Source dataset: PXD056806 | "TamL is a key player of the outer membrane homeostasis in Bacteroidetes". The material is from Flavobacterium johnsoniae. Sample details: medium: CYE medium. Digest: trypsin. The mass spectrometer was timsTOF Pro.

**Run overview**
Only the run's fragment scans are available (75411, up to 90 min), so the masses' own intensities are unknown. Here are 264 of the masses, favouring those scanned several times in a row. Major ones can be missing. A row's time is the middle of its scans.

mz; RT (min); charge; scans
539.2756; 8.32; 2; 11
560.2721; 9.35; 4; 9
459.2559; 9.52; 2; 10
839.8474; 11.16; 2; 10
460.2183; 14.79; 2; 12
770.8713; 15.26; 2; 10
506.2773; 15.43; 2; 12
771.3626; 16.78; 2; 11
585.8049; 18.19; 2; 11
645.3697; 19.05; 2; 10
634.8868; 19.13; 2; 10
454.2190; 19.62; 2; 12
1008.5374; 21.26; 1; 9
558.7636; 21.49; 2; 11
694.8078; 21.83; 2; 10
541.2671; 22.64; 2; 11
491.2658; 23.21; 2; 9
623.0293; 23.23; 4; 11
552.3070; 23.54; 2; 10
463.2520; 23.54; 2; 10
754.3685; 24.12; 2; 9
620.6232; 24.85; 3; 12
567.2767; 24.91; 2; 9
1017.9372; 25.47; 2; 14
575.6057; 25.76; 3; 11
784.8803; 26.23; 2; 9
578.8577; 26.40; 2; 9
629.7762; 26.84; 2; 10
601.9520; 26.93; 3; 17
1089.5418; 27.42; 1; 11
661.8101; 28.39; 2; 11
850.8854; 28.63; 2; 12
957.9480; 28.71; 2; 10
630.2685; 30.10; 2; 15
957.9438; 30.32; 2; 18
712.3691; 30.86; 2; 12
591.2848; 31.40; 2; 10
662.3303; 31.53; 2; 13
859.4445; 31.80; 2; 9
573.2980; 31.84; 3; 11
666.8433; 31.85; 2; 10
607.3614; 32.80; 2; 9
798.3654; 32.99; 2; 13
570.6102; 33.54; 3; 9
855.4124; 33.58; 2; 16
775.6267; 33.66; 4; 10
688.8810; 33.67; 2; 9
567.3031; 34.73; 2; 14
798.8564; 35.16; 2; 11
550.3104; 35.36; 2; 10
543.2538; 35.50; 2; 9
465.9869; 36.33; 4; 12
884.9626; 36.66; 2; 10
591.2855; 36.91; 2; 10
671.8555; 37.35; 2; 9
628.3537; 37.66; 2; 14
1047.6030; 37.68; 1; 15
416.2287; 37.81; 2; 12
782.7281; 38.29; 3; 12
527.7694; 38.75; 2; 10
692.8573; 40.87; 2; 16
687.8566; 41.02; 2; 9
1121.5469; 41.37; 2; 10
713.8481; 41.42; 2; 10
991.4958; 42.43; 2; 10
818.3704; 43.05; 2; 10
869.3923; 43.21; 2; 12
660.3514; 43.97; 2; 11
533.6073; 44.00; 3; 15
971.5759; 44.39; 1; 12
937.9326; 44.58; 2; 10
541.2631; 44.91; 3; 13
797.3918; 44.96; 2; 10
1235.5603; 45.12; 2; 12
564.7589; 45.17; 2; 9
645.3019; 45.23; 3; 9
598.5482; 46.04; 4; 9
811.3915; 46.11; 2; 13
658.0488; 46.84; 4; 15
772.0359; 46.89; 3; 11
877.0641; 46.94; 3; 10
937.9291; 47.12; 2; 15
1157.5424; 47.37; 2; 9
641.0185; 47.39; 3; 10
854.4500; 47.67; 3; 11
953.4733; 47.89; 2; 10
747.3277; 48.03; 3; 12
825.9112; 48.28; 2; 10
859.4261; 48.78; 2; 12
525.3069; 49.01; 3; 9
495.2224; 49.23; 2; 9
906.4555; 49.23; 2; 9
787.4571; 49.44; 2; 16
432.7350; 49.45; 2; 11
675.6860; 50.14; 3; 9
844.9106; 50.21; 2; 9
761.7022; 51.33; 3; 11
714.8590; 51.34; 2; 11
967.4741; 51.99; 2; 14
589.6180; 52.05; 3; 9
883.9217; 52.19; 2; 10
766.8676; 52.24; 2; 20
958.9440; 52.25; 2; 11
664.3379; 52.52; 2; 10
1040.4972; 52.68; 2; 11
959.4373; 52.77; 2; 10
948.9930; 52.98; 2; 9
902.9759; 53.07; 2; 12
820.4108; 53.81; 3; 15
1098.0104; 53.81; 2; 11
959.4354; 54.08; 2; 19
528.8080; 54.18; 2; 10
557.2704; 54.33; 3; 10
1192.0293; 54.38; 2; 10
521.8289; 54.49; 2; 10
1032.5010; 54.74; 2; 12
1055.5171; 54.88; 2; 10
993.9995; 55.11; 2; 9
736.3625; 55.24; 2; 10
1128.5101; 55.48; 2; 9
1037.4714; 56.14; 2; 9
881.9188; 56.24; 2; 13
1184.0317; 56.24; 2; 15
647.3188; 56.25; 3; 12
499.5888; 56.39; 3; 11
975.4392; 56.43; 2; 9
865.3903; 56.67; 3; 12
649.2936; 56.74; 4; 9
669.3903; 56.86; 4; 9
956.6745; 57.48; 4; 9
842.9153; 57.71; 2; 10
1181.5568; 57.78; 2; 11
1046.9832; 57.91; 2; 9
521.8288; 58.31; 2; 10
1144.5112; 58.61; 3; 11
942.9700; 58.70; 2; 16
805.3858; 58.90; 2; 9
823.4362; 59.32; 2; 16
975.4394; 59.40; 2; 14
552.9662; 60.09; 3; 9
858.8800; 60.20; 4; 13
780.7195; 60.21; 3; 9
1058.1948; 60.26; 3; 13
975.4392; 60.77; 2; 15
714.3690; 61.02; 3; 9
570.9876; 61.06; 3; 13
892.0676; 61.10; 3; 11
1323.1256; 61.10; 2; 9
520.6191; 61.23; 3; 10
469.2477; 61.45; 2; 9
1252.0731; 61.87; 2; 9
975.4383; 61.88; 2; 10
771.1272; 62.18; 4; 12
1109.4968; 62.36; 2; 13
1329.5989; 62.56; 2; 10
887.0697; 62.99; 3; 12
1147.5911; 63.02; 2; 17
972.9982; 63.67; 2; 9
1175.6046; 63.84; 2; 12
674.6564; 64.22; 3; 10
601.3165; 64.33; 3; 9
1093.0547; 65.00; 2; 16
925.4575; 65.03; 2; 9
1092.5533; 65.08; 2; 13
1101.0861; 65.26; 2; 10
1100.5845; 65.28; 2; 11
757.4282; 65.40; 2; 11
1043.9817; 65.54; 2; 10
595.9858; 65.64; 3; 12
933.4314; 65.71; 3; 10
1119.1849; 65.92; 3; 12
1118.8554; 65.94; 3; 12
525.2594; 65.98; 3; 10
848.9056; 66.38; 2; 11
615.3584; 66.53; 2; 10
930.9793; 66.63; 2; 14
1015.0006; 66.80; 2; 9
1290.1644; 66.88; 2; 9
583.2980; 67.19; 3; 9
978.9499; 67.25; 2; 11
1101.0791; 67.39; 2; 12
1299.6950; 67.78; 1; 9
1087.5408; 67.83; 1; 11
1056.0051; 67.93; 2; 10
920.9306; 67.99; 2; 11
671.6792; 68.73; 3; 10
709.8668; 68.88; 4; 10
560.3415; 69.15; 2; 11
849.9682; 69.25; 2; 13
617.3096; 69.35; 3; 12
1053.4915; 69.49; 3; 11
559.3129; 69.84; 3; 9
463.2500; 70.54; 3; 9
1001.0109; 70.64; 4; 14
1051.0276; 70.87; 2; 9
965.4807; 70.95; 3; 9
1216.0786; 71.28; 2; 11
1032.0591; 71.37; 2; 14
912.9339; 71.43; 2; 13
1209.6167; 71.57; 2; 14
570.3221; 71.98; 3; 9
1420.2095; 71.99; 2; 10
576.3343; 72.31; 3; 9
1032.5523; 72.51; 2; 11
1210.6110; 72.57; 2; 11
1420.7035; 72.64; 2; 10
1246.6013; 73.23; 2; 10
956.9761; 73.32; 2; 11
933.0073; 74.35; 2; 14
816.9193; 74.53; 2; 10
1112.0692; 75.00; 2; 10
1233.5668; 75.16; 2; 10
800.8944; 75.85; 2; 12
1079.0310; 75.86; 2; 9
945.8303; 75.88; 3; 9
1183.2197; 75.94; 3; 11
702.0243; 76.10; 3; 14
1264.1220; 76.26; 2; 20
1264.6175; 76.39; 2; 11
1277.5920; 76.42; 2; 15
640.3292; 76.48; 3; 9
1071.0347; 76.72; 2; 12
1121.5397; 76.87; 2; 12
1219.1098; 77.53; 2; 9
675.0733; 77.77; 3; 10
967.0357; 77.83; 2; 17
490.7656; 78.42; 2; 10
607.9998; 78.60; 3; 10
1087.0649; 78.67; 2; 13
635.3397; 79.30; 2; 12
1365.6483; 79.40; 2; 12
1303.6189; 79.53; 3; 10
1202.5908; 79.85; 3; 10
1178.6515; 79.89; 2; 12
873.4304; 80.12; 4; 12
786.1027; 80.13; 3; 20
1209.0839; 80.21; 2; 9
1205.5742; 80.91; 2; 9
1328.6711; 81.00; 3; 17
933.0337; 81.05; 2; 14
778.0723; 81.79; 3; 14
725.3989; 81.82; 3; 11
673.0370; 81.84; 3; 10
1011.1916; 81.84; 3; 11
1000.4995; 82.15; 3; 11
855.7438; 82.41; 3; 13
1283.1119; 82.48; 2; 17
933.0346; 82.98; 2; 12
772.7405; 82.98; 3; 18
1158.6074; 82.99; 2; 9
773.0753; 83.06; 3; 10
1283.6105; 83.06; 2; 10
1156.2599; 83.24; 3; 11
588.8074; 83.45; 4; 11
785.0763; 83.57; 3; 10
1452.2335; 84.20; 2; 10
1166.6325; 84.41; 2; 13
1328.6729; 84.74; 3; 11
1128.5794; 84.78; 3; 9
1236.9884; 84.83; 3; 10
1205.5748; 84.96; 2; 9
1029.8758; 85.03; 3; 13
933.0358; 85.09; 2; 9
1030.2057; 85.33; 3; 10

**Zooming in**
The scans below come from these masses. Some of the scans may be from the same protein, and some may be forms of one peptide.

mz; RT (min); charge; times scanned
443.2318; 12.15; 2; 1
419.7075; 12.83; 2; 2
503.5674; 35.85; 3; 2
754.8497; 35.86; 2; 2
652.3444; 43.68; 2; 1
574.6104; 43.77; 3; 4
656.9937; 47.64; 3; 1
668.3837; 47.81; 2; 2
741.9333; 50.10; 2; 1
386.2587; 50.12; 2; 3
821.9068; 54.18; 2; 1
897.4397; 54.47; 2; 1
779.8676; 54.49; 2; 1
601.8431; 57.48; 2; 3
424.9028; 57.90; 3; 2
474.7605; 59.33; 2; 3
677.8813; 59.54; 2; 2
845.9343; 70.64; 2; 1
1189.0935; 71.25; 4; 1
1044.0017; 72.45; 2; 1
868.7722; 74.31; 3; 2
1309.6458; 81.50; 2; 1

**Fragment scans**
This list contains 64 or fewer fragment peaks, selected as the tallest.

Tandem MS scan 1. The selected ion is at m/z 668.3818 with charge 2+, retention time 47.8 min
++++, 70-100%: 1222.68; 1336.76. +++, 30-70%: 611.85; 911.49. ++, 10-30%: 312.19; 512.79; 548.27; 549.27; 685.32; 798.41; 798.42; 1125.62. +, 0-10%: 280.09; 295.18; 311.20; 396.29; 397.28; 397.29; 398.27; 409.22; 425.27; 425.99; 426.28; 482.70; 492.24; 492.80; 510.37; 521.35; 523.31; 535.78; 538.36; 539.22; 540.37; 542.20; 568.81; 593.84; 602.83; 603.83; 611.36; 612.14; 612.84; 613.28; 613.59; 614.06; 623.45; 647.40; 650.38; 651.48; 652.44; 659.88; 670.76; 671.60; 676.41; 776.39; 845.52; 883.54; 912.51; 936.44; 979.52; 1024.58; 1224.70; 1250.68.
Labelled peaks: 312.19 [b3], 397.28 [a4], 425.27 [b4], 512.79 [y9++], 538.36 [b5], 548.27 [y5], 602.83 [y11-H2O++], 611.85 [y11++], 659.88 [parent-NH3++], 685.32 [y6], 798.41 [y7], 845.52 [b8], 911.49 [y8], 1024.58 [y9], 1125.62 [y10], 1222.68 [y11]
Assignment: IPTLILHGTQDK
Reliability: near certain, 99%
From: Alpha/beta hydrolase fold protein (Fjoh_3736, A5FDH2)

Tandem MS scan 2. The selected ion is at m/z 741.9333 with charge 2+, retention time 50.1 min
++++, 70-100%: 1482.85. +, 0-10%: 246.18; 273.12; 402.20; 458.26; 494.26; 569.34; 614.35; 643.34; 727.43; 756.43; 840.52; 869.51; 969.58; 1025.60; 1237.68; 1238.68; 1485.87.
Labelled peaks: 246.18 [y2], 402.20 [b4], 458.26 [y4], 614.35 [b6], 643.34 [y6], 727.43 [b7], 756.43 [y7], 840.52 [b8], 869.51 [y8], 1025.60 [b10], 1237.68 [b12], 1238.68 [b12 M+1], 1482.85 [parent]
Assignment: KGSEIVLIGQPDVK
Reliability: very likely, 90%
From: Cytochrome bd-I ubiquinol oxidase subunit 1 apoprotein (SAMN05444388_102450, A0A1M5JAS4)

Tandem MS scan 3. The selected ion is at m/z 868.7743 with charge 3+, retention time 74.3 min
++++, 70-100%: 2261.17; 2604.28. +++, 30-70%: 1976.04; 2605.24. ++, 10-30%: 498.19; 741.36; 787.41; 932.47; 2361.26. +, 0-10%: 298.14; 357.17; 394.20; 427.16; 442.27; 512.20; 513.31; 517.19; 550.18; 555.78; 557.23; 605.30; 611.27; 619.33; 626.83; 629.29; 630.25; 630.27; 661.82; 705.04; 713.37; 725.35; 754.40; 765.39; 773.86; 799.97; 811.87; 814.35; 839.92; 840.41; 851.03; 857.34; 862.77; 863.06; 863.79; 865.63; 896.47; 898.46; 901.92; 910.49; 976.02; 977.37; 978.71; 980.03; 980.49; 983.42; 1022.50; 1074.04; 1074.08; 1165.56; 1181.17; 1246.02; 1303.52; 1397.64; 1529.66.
Labelled peaks: 498.19 [b5-H2O], 611.27 [b6-H2O], 629.29 [b6], 741.36 [y6], 754.40 [y20+++], 839.92 [y14++], 862.77 [parent-H2O+++], 896.47 [y15++], 932.47 [b17++], 980.03 [y17-NH3++], 1022.50 [b10-H2O], 1976.04 [y17], 2261.17 [y20]
Assignment: EDVN[+0.9840]GLIALNNTNRPQLFENFGK
Reliability: toss-up, 50%
From: Alpha/beta hydrolase fold protein (Fjoh_3736, A5FDH2), if the peptide is right

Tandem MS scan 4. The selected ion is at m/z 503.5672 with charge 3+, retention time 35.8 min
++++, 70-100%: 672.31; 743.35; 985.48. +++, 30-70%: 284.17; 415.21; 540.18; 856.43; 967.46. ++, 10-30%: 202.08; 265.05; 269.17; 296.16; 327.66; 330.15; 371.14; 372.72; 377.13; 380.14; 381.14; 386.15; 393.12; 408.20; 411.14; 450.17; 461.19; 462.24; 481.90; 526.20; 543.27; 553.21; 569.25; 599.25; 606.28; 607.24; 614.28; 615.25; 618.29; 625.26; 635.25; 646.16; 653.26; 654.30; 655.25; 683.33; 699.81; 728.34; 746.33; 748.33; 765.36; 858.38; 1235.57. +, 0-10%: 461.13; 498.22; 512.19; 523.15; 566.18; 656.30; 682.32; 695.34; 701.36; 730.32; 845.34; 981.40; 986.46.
Labelled peaks: 284.17 [y2], 327.66 [y5-H2O++], 415.21 [y3], 540.18 [internal C[+57.0215]SYE], 543.27 [y4], 618.29 [y10++], 625.26 [a5], 635.25 [b5-H2O], 653.26 [b5], 654.30 [y5-H2O], 672.31 [y5], 743.35 [y6], 748.33 [b6-H2O], 856.43 [y7], 967.46 [y8-H2O], 985.48 [y8], 1235.57 [y10]
Assignment: IC[+57.0215]SYELAEQMHK
Reliability: near certain, 99%
From: Alpha/beta hydrolase fold protein (Fjoh_3736, A5FDH2)

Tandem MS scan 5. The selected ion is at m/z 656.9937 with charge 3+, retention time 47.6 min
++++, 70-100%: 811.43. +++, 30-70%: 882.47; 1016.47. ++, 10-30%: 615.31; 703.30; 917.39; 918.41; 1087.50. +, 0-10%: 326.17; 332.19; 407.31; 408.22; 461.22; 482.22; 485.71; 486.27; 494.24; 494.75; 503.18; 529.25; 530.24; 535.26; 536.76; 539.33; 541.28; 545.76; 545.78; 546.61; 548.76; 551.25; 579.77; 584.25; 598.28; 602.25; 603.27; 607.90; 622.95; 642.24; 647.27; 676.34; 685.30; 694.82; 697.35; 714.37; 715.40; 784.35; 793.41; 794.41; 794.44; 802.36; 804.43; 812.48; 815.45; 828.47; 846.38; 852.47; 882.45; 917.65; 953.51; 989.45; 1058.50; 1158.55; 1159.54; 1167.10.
Labelled peaks: 332.19 [y3], 486.27 [y5], 503.18 [b4], 535.26 [b10-H2O++], 579.77 [b11++], 584.25 [b5-H2O], 598.28 [y6-NH3], 602.25 [b5], 615.31 [y6], 685.30 [b6-H2O], 697.35 [y7-NH3], 703.30 [b6], 714.37 [y7], 784.35 [b7-H2O], 793.41 [y8-H2O], 794.41 [y8-NH3], 802.36 [b7], 811.43 [y8], 882.47 [y9], 917.39 [b8], 953.51 [y10], 1016.47 [b9], 1087.50 [b10], 1158.55 [b11]
Assignment: SYHDVTVDVAAPVEGPANK
Reliability: near certain, 99%
From: Quinol:cytochrome c oxidoreductase quinone-binding subunit 1 (SAMN05444388_101279, A0A1M6RBZ0)

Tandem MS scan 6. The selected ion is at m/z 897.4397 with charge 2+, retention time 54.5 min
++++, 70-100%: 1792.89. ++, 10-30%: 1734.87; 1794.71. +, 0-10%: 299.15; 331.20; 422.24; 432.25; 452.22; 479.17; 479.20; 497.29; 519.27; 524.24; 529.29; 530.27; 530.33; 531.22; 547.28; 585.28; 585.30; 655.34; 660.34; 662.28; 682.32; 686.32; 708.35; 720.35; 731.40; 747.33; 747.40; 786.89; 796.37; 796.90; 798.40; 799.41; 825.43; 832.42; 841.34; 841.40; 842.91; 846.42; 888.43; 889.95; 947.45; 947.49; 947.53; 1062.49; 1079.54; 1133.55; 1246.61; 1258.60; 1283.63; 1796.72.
Labelled peaks: none made
Assignment: unassigned
Part of the spectrum fits: TTKTDLADNTFYQFK [z=2] - 331.20 [b3], 422.24 [y3], 432.25 [b4], 846.42 [b8], 1062.49 [y8], 1246.61 [y10]

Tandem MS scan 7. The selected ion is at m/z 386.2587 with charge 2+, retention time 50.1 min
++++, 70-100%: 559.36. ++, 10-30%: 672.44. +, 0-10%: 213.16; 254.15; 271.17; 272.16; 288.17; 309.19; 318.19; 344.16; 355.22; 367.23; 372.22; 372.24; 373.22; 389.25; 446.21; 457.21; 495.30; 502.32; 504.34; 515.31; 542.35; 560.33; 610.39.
Labelled peaks: 213.16 [b2], 271.17 [y2-NH3], 272.16 [internal GIT], 372.22 [y3-NH3], 389.25 [y3], 559.36 [y5], 672.44 [y6]
Assignment: VIGITLR
Reliability: very likely, 95%
From: Alpha/beta hydrolase fold protein (Fjoh_3736, A5FDH2)

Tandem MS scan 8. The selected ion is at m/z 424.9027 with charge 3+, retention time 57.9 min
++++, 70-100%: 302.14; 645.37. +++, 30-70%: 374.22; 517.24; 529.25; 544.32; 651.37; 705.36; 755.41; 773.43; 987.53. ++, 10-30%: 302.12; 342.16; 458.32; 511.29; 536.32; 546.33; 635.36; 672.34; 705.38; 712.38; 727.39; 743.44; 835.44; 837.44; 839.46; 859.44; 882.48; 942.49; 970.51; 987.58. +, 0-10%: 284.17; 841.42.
Labelled peaks: 284.17 [y2], 544.32 [y4], 645.37 [y5], 755.41 [y6-H2O], 773.43 [y6], 970.51 [y8-NH3], 987.53 [y8]
Assignment: VSVDVQTIFHK
Reliability: near certain, 99%
From: DNA polymerase-3 subunit epsilon (SAMN05444388_102568, A0A1M5JK56)

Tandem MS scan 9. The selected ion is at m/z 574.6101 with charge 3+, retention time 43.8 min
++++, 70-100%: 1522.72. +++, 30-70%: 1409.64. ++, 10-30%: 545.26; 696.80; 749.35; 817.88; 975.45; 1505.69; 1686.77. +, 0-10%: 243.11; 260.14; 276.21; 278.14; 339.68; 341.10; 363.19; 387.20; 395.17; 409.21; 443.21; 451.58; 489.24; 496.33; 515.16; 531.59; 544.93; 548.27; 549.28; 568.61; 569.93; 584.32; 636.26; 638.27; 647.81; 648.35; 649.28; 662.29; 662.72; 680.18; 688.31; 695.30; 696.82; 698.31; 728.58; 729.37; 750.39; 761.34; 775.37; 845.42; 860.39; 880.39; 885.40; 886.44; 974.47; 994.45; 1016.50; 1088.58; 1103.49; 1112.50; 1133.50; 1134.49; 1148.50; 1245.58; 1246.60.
Labelled peaks: 568.61 [parent-H2O+++], 584.32 [b5], 636.26 [y5], 647.81 [y10++], 696.82 [y11-NH3++], 729.37 [b6-H2O], 749.35 [y6], 975.45 [y8], 1409.64 [y11], 1505.69 [y12-NH3], 1522.72 [y12]
Assignment: AQLDRYPELENDMK
Reliability: near certain, 99%
From: DNA polymerase-3 subunit epsilon (SAMN05444388_102568, A0A1M5JK56)

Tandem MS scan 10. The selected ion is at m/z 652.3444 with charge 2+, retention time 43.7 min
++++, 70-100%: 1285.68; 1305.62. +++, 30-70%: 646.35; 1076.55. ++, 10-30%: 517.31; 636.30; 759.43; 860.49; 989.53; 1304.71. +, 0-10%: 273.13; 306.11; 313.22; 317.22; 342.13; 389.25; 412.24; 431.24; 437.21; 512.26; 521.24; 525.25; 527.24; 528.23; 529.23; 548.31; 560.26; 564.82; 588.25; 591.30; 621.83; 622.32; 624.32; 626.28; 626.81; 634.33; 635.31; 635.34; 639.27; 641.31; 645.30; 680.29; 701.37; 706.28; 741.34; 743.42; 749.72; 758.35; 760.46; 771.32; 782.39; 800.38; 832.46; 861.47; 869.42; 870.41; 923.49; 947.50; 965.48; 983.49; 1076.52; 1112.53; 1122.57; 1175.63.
Labelled peaks: 389.25 [y3], 517.31 [y4], 527.24 [b5-H2O], 528.23 [b5-NH3], 641.31 [b6-NH3], 646.35 [y5], 759.43 [y6], 860.49 [y7], 989.53 [y8], 1076.55 [y9], 1175.63 [y10]
Assignment: QVSETLEQTLR
Reliability: near certain, 99%
From: Glycosidase (Fjoh_0171, A5FNK7)

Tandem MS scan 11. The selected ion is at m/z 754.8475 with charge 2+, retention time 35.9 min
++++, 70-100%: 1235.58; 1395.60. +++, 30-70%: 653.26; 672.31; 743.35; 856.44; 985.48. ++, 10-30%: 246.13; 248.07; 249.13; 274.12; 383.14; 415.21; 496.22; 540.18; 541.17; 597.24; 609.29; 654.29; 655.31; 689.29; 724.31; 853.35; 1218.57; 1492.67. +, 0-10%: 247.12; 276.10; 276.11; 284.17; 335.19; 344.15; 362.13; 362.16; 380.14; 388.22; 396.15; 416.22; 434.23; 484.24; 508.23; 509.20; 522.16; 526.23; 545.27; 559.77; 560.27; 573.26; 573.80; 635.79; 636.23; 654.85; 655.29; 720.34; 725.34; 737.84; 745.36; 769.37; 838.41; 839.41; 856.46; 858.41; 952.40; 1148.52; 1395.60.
The same neutral mass as scan 4, at another charge and at about the same time. Recurring here: scan 4's b5, y2, y3, y5, y6, y7, y8 and y10.
Labelled peaks: 246.13 [a2], 248.07 [internal C[+57.0215]S], 274.12 [b2], 284.17 [y2], 380.14 [internal SYE], 415.21 [y3], 484.24 [y8-H2O++], 609.29 [y10-H2O++], 653.26 [b5], 654.29 [y5-H2O], 655.29 [y5-NH3], 672.31 [y5], 689.29 [y11-H2O++], 725.34 [y6-H2O], 743.35 [y6], 838.41 [y7-H2O], 839.41 [y7-NH3], 856.44 [y7], 985.48 [y8], 1148.52 [y9], 1235.58 [y10], 1395.60 [y11]
Assignment: IC[+57.0215]SYELAEQMHK
Reliability: near certain, 99%
From: Alpha/beta hydrolase fold protein (Fjoh_3736, A5FDH2)

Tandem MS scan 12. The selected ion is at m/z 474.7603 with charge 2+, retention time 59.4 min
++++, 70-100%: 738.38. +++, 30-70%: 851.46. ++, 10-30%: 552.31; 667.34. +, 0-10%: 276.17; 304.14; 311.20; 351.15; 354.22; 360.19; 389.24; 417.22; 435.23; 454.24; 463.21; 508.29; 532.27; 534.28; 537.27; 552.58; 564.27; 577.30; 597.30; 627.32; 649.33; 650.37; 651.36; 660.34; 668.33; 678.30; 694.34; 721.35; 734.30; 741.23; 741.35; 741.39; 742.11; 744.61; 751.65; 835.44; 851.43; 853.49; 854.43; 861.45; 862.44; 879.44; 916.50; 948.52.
Labelled peaks: 276.17 [y2], 389.24 [y3], 552.31 [y4], 649.33 [y5-H2O], 667.34 [y5], 721.35 [y6-NH3], 738.38 [y6], 851.46 [y7]
Assignment: PIADYLTR
Reliability: near certain, 99%
From: Small ribosomal subunit protein uS8 (rpsH, A5FN07)

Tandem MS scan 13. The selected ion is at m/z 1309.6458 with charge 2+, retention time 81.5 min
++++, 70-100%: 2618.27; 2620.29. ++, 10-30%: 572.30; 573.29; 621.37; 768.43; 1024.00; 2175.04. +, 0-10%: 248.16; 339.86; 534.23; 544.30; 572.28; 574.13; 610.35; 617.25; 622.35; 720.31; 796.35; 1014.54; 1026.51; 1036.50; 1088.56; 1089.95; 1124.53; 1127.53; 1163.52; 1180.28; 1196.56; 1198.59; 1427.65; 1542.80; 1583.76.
Labelled peaks: 248.16 [y2], 544.30 [a5], 572.30 [b5], 621.37 [y5], 768.43 [y6], 1024.00 [y17++], 1036.50 [b9], 2618.27 [parent]
Assignment: VLETEPGYFSWIQNADFPLYTK
Reliability: toss-up, 60%
From: DNA polymerase-3 subunit epsilon (SAMN05444388_102568, A0A1M5JK56), if the peptide is right

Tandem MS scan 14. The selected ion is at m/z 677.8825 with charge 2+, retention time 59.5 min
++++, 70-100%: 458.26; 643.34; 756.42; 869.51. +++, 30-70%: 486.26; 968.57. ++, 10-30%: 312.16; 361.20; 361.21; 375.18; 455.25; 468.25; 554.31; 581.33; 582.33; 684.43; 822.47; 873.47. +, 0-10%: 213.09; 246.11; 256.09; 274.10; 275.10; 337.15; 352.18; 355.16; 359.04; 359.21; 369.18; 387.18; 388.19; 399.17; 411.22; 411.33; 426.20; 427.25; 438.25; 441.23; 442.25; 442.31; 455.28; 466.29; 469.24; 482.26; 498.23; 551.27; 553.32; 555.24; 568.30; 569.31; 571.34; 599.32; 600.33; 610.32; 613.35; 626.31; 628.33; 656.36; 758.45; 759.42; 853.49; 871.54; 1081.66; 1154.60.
Against scan 2, the neutral mass is about 128.10 Da lighter. Recurring here: that scan's y4, y6, y7 and y8. Shifted by that mass: that scan's b4 to 274.10 (b3 here), b6 to 486.26 (b5 here).
Labelled peaks: 246.11 [a3], 256.09 [b3-H2O], 274.10 [b3], 361.21 [y3], 369.18 [b4-H2O], 387.18 [b4], 441.23 [y4-NH3], 455.28 [internal EIVL], 458.26 [y4], 468.25 [b5-H2O], 486.26 [b5], 568.30 [y5-H2O], 581.33 [b6-H2O], 626.31 [y6-NH3], 643.34 [y6], 756.42 [y7], 869.51 [y8], 968.57 [y9], 1081.66 [y10]
Assignment: GSEIVLIGQPDVK
Reliability: near certain, 99%
From: Cytochrome bd-I ubiquinol oxidase subunit 1 apoprotein (SAMN05444388_102450, A0A1M5JAS4)

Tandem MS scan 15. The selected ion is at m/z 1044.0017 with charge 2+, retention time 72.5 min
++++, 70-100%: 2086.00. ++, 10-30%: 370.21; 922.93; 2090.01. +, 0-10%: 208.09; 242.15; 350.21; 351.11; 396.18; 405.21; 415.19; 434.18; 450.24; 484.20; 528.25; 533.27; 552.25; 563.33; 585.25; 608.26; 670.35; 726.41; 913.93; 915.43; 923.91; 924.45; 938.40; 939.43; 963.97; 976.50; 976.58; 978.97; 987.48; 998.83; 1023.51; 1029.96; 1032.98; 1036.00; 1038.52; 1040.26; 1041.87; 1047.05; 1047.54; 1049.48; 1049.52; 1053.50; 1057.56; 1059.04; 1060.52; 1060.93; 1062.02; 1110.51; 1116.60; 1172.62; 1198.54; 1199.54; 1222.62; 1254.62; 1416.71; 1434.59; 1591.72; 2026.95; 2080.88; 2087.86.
Labelled peaks: 242.15 [b2], 370.21 [b3], 533.27 [b4], 563.33 [y5], 726.41 [y6], 913.93 [y15-H2O++], 922.93 [y15++], 976.50 [y8], 1110.51 [b9], 2086.00 [parent]
Assignment: LQQYGEDYLSYYITTTK picked at isotope +1
Reliability: likely, 70%
From: ATP-binding cassette, subfamily B, MsbA (SAMN05444388_10396, A0A1M5KJ47), if the peptide is right

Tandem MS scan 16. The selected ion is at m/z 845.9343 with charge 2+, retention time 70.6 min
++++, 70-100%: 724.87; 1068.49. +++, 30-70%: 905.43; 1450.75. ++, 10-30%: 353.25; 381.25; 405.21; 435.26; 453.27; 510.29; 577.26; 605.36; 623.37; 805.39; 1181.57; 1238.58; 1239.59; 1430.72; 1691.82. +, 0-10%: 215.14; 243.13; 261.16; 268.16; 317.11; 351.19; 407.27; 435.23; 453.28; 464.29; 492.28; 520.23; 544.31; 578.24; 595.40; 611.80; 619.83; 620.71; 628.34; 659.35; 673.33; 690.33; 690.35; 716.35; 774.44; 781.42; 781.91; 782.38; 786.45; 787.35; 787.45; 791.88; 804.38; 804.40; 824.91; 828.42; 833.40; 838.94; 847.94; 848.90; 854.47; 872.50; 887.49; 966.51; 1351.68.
Labelled peaks: 215.14 [a2], 243.13 [b2], 261.16 [y2], 317.11 [internal GDSG], 381.25 [internal LPLG], 405.21 [y4], 435.26 [b4-H2O], 453.27 [b4], 492.28 [b5-H2O], 510.29 [b5], 520.23 [y5], 544.31 [internal PLGIY], 577.26 [y6], 605.36 [b6-H2O], 623.37 [b6], 690.35 [y7], 716.35 [y14-NH3++], 724.87 [y14++], 781.42 [y15++], 781.91 [y15++ M+1], 786.45 [b7], 787.35 [y8-NH3], 804.38 [y8], 887.49 [b8], 905.43 [y9], 1068.49 [y10], 1181.57 [y11], 1238.58 [y12], 1351.68 [y13], 1430.72 [b14]
Assignment: ELPLGIYTNIGDSGNK
Reliability: near certain, 99%
From: ATP-binding cassette, subfamily B, MsbA (SAMN05444388_10396, A0A1M5KJ47)

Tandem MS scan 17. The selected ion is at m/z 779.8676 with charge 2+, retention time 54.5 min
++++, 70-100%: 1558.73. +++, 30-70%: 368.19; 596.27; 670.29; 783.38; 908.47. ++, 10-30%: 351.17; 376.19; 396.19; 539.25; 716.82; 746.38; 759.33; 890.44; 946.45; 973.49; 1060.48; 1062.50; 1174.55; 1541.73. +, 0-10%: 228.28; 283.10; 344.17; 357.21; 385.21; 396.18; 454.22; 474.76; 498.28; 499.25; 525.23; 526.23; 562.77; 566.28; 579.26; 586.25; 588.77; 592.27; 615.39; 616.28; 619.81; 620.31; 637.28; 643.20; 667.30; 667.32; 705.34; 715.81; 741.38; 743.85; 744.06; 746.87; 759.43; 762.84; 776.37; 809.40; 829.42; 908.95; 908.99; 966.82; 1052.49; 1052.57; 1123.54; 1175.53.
Labelled peaks: 376.19 [y3], 385.21 [b4], 499.25 [b5], 539.25 [y4], 579.26 [y9-NH3++], 596.27 [b6-NH3], 670.29 [y5], 759.33 [b7-NH3], 776.37 [b7], 783.38 [y6], 946.45 [y7], 1060.48 [y8], 1174.55 [y9], 1558.73 [parent]
Assignment: IDGVNNYIMYSNR
Reliability: near certain, 99%
From: Glycosidase (Fjoh_0171, A5FNK7)

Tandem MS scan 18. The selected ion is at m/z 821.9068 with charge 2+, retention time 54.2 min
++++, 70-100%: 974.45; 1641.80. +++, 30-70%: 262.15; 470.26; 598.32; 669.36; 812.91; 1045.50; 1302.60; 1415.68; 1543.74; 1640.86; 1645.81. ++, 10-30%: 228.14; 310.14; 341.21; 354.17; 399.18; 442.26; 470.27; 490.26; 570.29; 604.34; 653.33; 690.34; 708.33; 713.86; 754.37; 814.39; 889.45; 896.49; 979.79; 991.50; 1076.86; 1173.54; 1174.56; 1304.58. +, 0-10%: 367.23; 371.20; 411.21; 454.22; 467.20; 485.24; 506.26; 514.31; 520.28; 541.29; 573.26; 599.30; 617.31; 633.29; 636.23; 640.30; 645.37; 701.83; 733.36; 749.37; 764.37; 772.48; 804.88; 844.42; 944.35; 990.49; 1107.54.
Labelled peaks: 228.14 [b2], 262.15 [y2], 341.21 [b3], 442.26 [a4], 470.26 [b4], 490.26 [y4], 598.32 [b5], 653.33 [y5], 669.36 [b6], 708.33 [y12++], 754.37 [y6], 812.91 [parent-H2O++], 889.45 [b8], 974.45 [y8], 990.49 [b9], 991.50 [b9 M+1], 1045.50 [y9], 1173.54 [y10], 1302.60 [y11], 1415.68 [y12], 1543.74 [y13]
Assignment: VQIEQAYGTYIDSR
Reliability: near certain, 99%
From: Uncharacterized protein (SAMN05444388_102362, A0A1M5J2P9)

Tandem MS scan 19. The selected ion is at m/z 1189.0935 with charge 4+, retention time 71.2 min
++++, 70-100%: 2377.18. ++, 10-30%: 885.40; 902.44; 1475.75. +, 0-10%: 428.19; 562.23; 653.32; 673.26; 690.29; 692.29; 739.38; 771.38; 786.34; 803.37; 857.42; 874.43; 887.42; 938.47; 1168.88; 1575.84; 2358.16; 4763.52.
Labelled peaks: 885.40 [y9-NH3], 902.44 [y9]
Assignment: LFSERYHYYLYLLLM[+15.9949]RSLTAFIWISMC[+57.0215]SLYANPSSGQNK picked at isotope +1
Reliability: long shot, 30%
Competing matches: LFSERYHYYLYLLLMRSLTAFIWISM[+15.9949]C[+57.0215]SLYANPSSGQNK picked at isotope +1, long shot, 30%
The doubt is over which residue is modified.
From: TonB-linked outer membrane protein, SusC/RagA family (BKM63_14205, A0A1J7BSJ3), if the peptide is right

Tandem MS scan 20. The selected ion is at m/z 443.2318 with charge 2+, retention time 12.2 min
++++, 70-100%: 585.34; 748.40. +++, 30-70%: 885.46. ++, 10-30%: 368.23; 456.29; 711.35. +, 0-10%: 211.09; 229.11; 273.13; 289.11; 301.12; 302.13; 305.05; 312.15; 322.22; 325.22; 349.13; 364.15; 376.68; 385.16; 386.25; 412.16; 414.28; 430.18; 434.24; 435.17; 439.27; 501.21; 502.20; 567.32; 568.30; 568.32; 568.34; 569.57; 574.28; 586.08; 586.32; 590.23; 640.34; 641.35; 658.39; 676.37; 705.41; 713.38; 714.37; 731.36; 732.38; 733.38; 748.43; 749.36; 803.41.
Labelled peaks: 301.12 [b2], 364.15 [internal YEA], 368.23 [y3-NH3], 412.16 [b3-H2O], 439.27 [y4-NH3], 456.29 [y4], 501.21 [b4], 567.32 [y5-H2O], 568.30 [y5-NH3], 585.34 [y5], 711.35 [b6], 731.36 [y6-NH3], 748.40 [y6], 885.46 [parent]
Assignment: HYEAPIR
Reliability: near certain, 99%
From: Quinol:cytochrome c oxidoreductase quinone-binding subunit 1 (SAMN05444388_101279, A0A1M6RBZ0)

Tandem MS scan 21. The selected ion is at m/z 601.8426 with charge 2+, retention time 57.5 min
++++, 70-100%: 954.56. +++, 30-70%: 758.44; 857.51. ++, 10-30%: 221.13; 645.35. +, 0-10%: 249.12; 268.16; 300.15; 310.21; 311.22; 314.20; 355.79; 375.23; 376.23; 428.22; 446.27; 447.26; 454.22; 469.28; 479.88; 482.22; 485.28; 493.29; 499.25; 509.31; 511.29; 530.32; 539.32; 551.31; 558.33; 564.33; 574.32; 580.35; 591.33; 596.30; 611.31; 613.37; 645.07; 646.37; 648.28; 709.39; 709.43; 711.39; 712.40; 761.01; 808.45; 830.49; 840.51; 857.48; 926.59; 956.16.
Labelled peaks: 221.13 [a2], 300.15 [internal AEV], 310.21 [internal PVI], 375.23 [y3], 509.31 [internal PVIAQ], 551.31 [y10++], 558.33 [b5], 574.32 [y5], 645.35 [y6], 758.44 [y7], 857.51 [y8], 954.56 [y9]
Assignment: TFPVIAQAEVK
Reliability: near certain, 99%
From: Quinol:cytochrome c oxidoreductase quinone-binding subunit 1 (SAMN05444388_101279, A0A1M6RBZ0)

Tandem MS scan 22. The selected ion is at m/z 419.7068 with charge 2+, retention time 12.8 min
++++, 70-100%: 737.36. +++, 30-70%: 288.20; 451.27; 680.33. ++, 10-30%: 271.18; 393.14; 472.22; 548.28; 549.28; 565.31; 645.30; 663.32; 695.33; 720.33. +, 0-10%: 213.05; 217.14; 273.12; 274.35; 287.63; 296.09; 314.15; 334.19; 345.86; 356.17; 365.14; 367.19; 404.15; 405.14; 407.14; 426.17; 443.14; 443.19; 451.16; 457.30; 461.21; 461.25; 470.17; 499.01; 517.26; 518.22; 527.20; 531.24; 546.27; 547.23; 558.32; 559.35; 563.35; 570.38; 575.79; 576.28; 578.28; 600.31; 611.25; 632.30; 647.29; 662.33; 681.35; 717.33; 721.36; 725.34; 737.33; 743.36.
Labelled peaks: 271.18 [y2-NH3], 288.20 [y2], 393.14 [internal DNY], 451.27 [y3], 548.28 [y4-NH3], 565.31 [y4], 662.33 [y5-H2O], 663.32 [y5-NH3], 680.33 [y5], 720.33 [y6-NH3], 737.36 [y6]
Assignment: TGDNYIR
Reliability: near certain, 99%
From: Quinol:cytochrome c oxidoreductase quinone-binding subunit 1 (SAMN05444388_101279, A0A1M6RBZ0)

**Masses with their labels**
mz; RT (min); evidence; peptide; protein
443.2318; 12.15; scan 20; HYEAPIR; Quinol:cytochrome c oxidoreductase quinone-binding subunit 1 (A0A1M6RBZ0)
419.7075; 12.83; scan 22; TGDNYIR; Quinol:cytochrome c oxidoreductase quinone-binding subunit 1 (A0A1M6RBZ0)
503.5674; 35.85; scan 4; IC[+57.0215]SYELAEQMHK; Alpha/beta hydrolase fold protein (A5FDH2)
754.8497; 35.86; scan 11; IC[+57.0215]SYELAEQMHK; Alpha/beta hydrolase fold protein (A5FDH2)
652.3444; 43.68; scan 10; QVSETLEQTLR; Glycosidase (A5FNK7)
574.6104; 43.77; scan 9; AQLDRYPELENDMK; DNA polymerase-3 subunit epsilon (A0A1M5JK56)
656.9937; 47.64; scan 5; SYHDVTVDVAAPVEGPANK; Quinol:cytochrome c oxidoreductase quinone-binding subunit 1 (A0A1M6RBZ0)
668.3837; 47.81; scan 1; IPTLILHGTQDK; Alpha/beta hydrolase fold protein (A5FDH2)
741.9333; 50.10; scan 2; KGSEIVLIGQPDVK; Cytochrome bd-I ubiquinol oxidase subunit 1 apoprotein (A0A1M5JAS4)
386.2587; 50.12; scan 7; VIGITLR; Alpha/beta hydrolase fold protein (A5FDH2)
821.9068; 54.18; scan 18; VQIEQAYGTYIDSR; Uncharacterized protein (A0A1M5J2P9)
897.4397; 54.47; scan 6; no label; -
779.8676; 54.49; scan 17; IDGVNNYIMYSNR; Glycosidase (A5FNK7)
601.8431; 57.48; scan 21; TFPVIAQAEVK; Quinol:cytochrome c oxidoreductase quinone-binding subunit 1 (A0A1M6RBZ0)
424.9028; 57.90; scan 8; VSVDVQTIFHK; DNA polymerase-3 subunit epsilon (A0A1M5JK56)
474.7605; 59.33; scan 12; PIADYLTR; rpsH
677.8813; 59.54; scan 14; GSEIVLIGQPDVK; Cytochrome bd-I ubiquinol oxidase subunit 1 apoprotein (A0A1M5JAS4)
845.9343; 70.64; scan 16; ELPLGIYTNIGDSGNK; ATP-binding cassette, subfamily B, MsbA (A0A1M5KJ47)
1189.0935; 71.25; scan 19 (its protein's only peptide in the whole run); LFSERYHYYLYLLLM[+15.9949]RSLTAFIWISMC[+57.0215]SLYANPSSGQNK picked at isotope +1 (only a guess); TonB-linked outer membrane protein, SusC/RagA family (A0A1J7BSJ3), if the peptide is right (rests on one peptide)
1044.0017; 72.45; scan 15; LQQYGEDYLSYYITTTK picked at isotope +1 (uncertain); ATP-binding cassette, subfamily B, MsbA (A0A1M5KJ47), if the peptide is right
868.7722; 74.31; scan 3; EDVN[+0.9840]GLIALNNTNRPQLFENFGK (uncertain); Alpha/beta hydrolase fold protein (A5FDH2), if the peptide is right
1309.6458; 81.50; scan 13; VLETEPGYFSWIQNADFPLYTK (uncertain); DNA polymerase-3 subunit epsilon (A0A1M5JK56), if the peptide is right

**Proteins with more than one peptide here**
- Scans 1, 4, 7 and 11: 3 peptides of Alpha/beta hydrolase fold protein (Fjoh_3736, A5FDH2). These scans cover residues 86-92 and 248-271 of its 305 residues. Scan 3 may belong here too.
- Scans 2 and 14: 2 peptides of Cytochrome bd-I ubiquinol oxidase subunit 1 apoprotein (SAMN05444388_102450, A0A1M5JAS4). These scans cover residues 278-291 of its 461 residues.
- Scans 5, 20, 21 and 22: 4 peptides of Quinol:cytochrome c oxidoreductase quinone-binding subunit 1 (SAMN05444388_101279, A0A1M6RBZ0). These scans cover residues 4-10, 19-37, 434-444 and 450-456 of its 466 residues.
- Scans 8 and 9: 2 peptides of DNA polymerase-3 subunit epsilon (SAMN05444388_102568, A0A1M5JK56). These scans cover residues 120-130 and 167-180 of its 256 residues. Scan 13 may belong here too.
- Scans 10 and 17: 2 peptides of Glycosidase (Fjoh_0171, A5FNK7). These scans cover residues 45-55 and 348-360 of its 488 residues.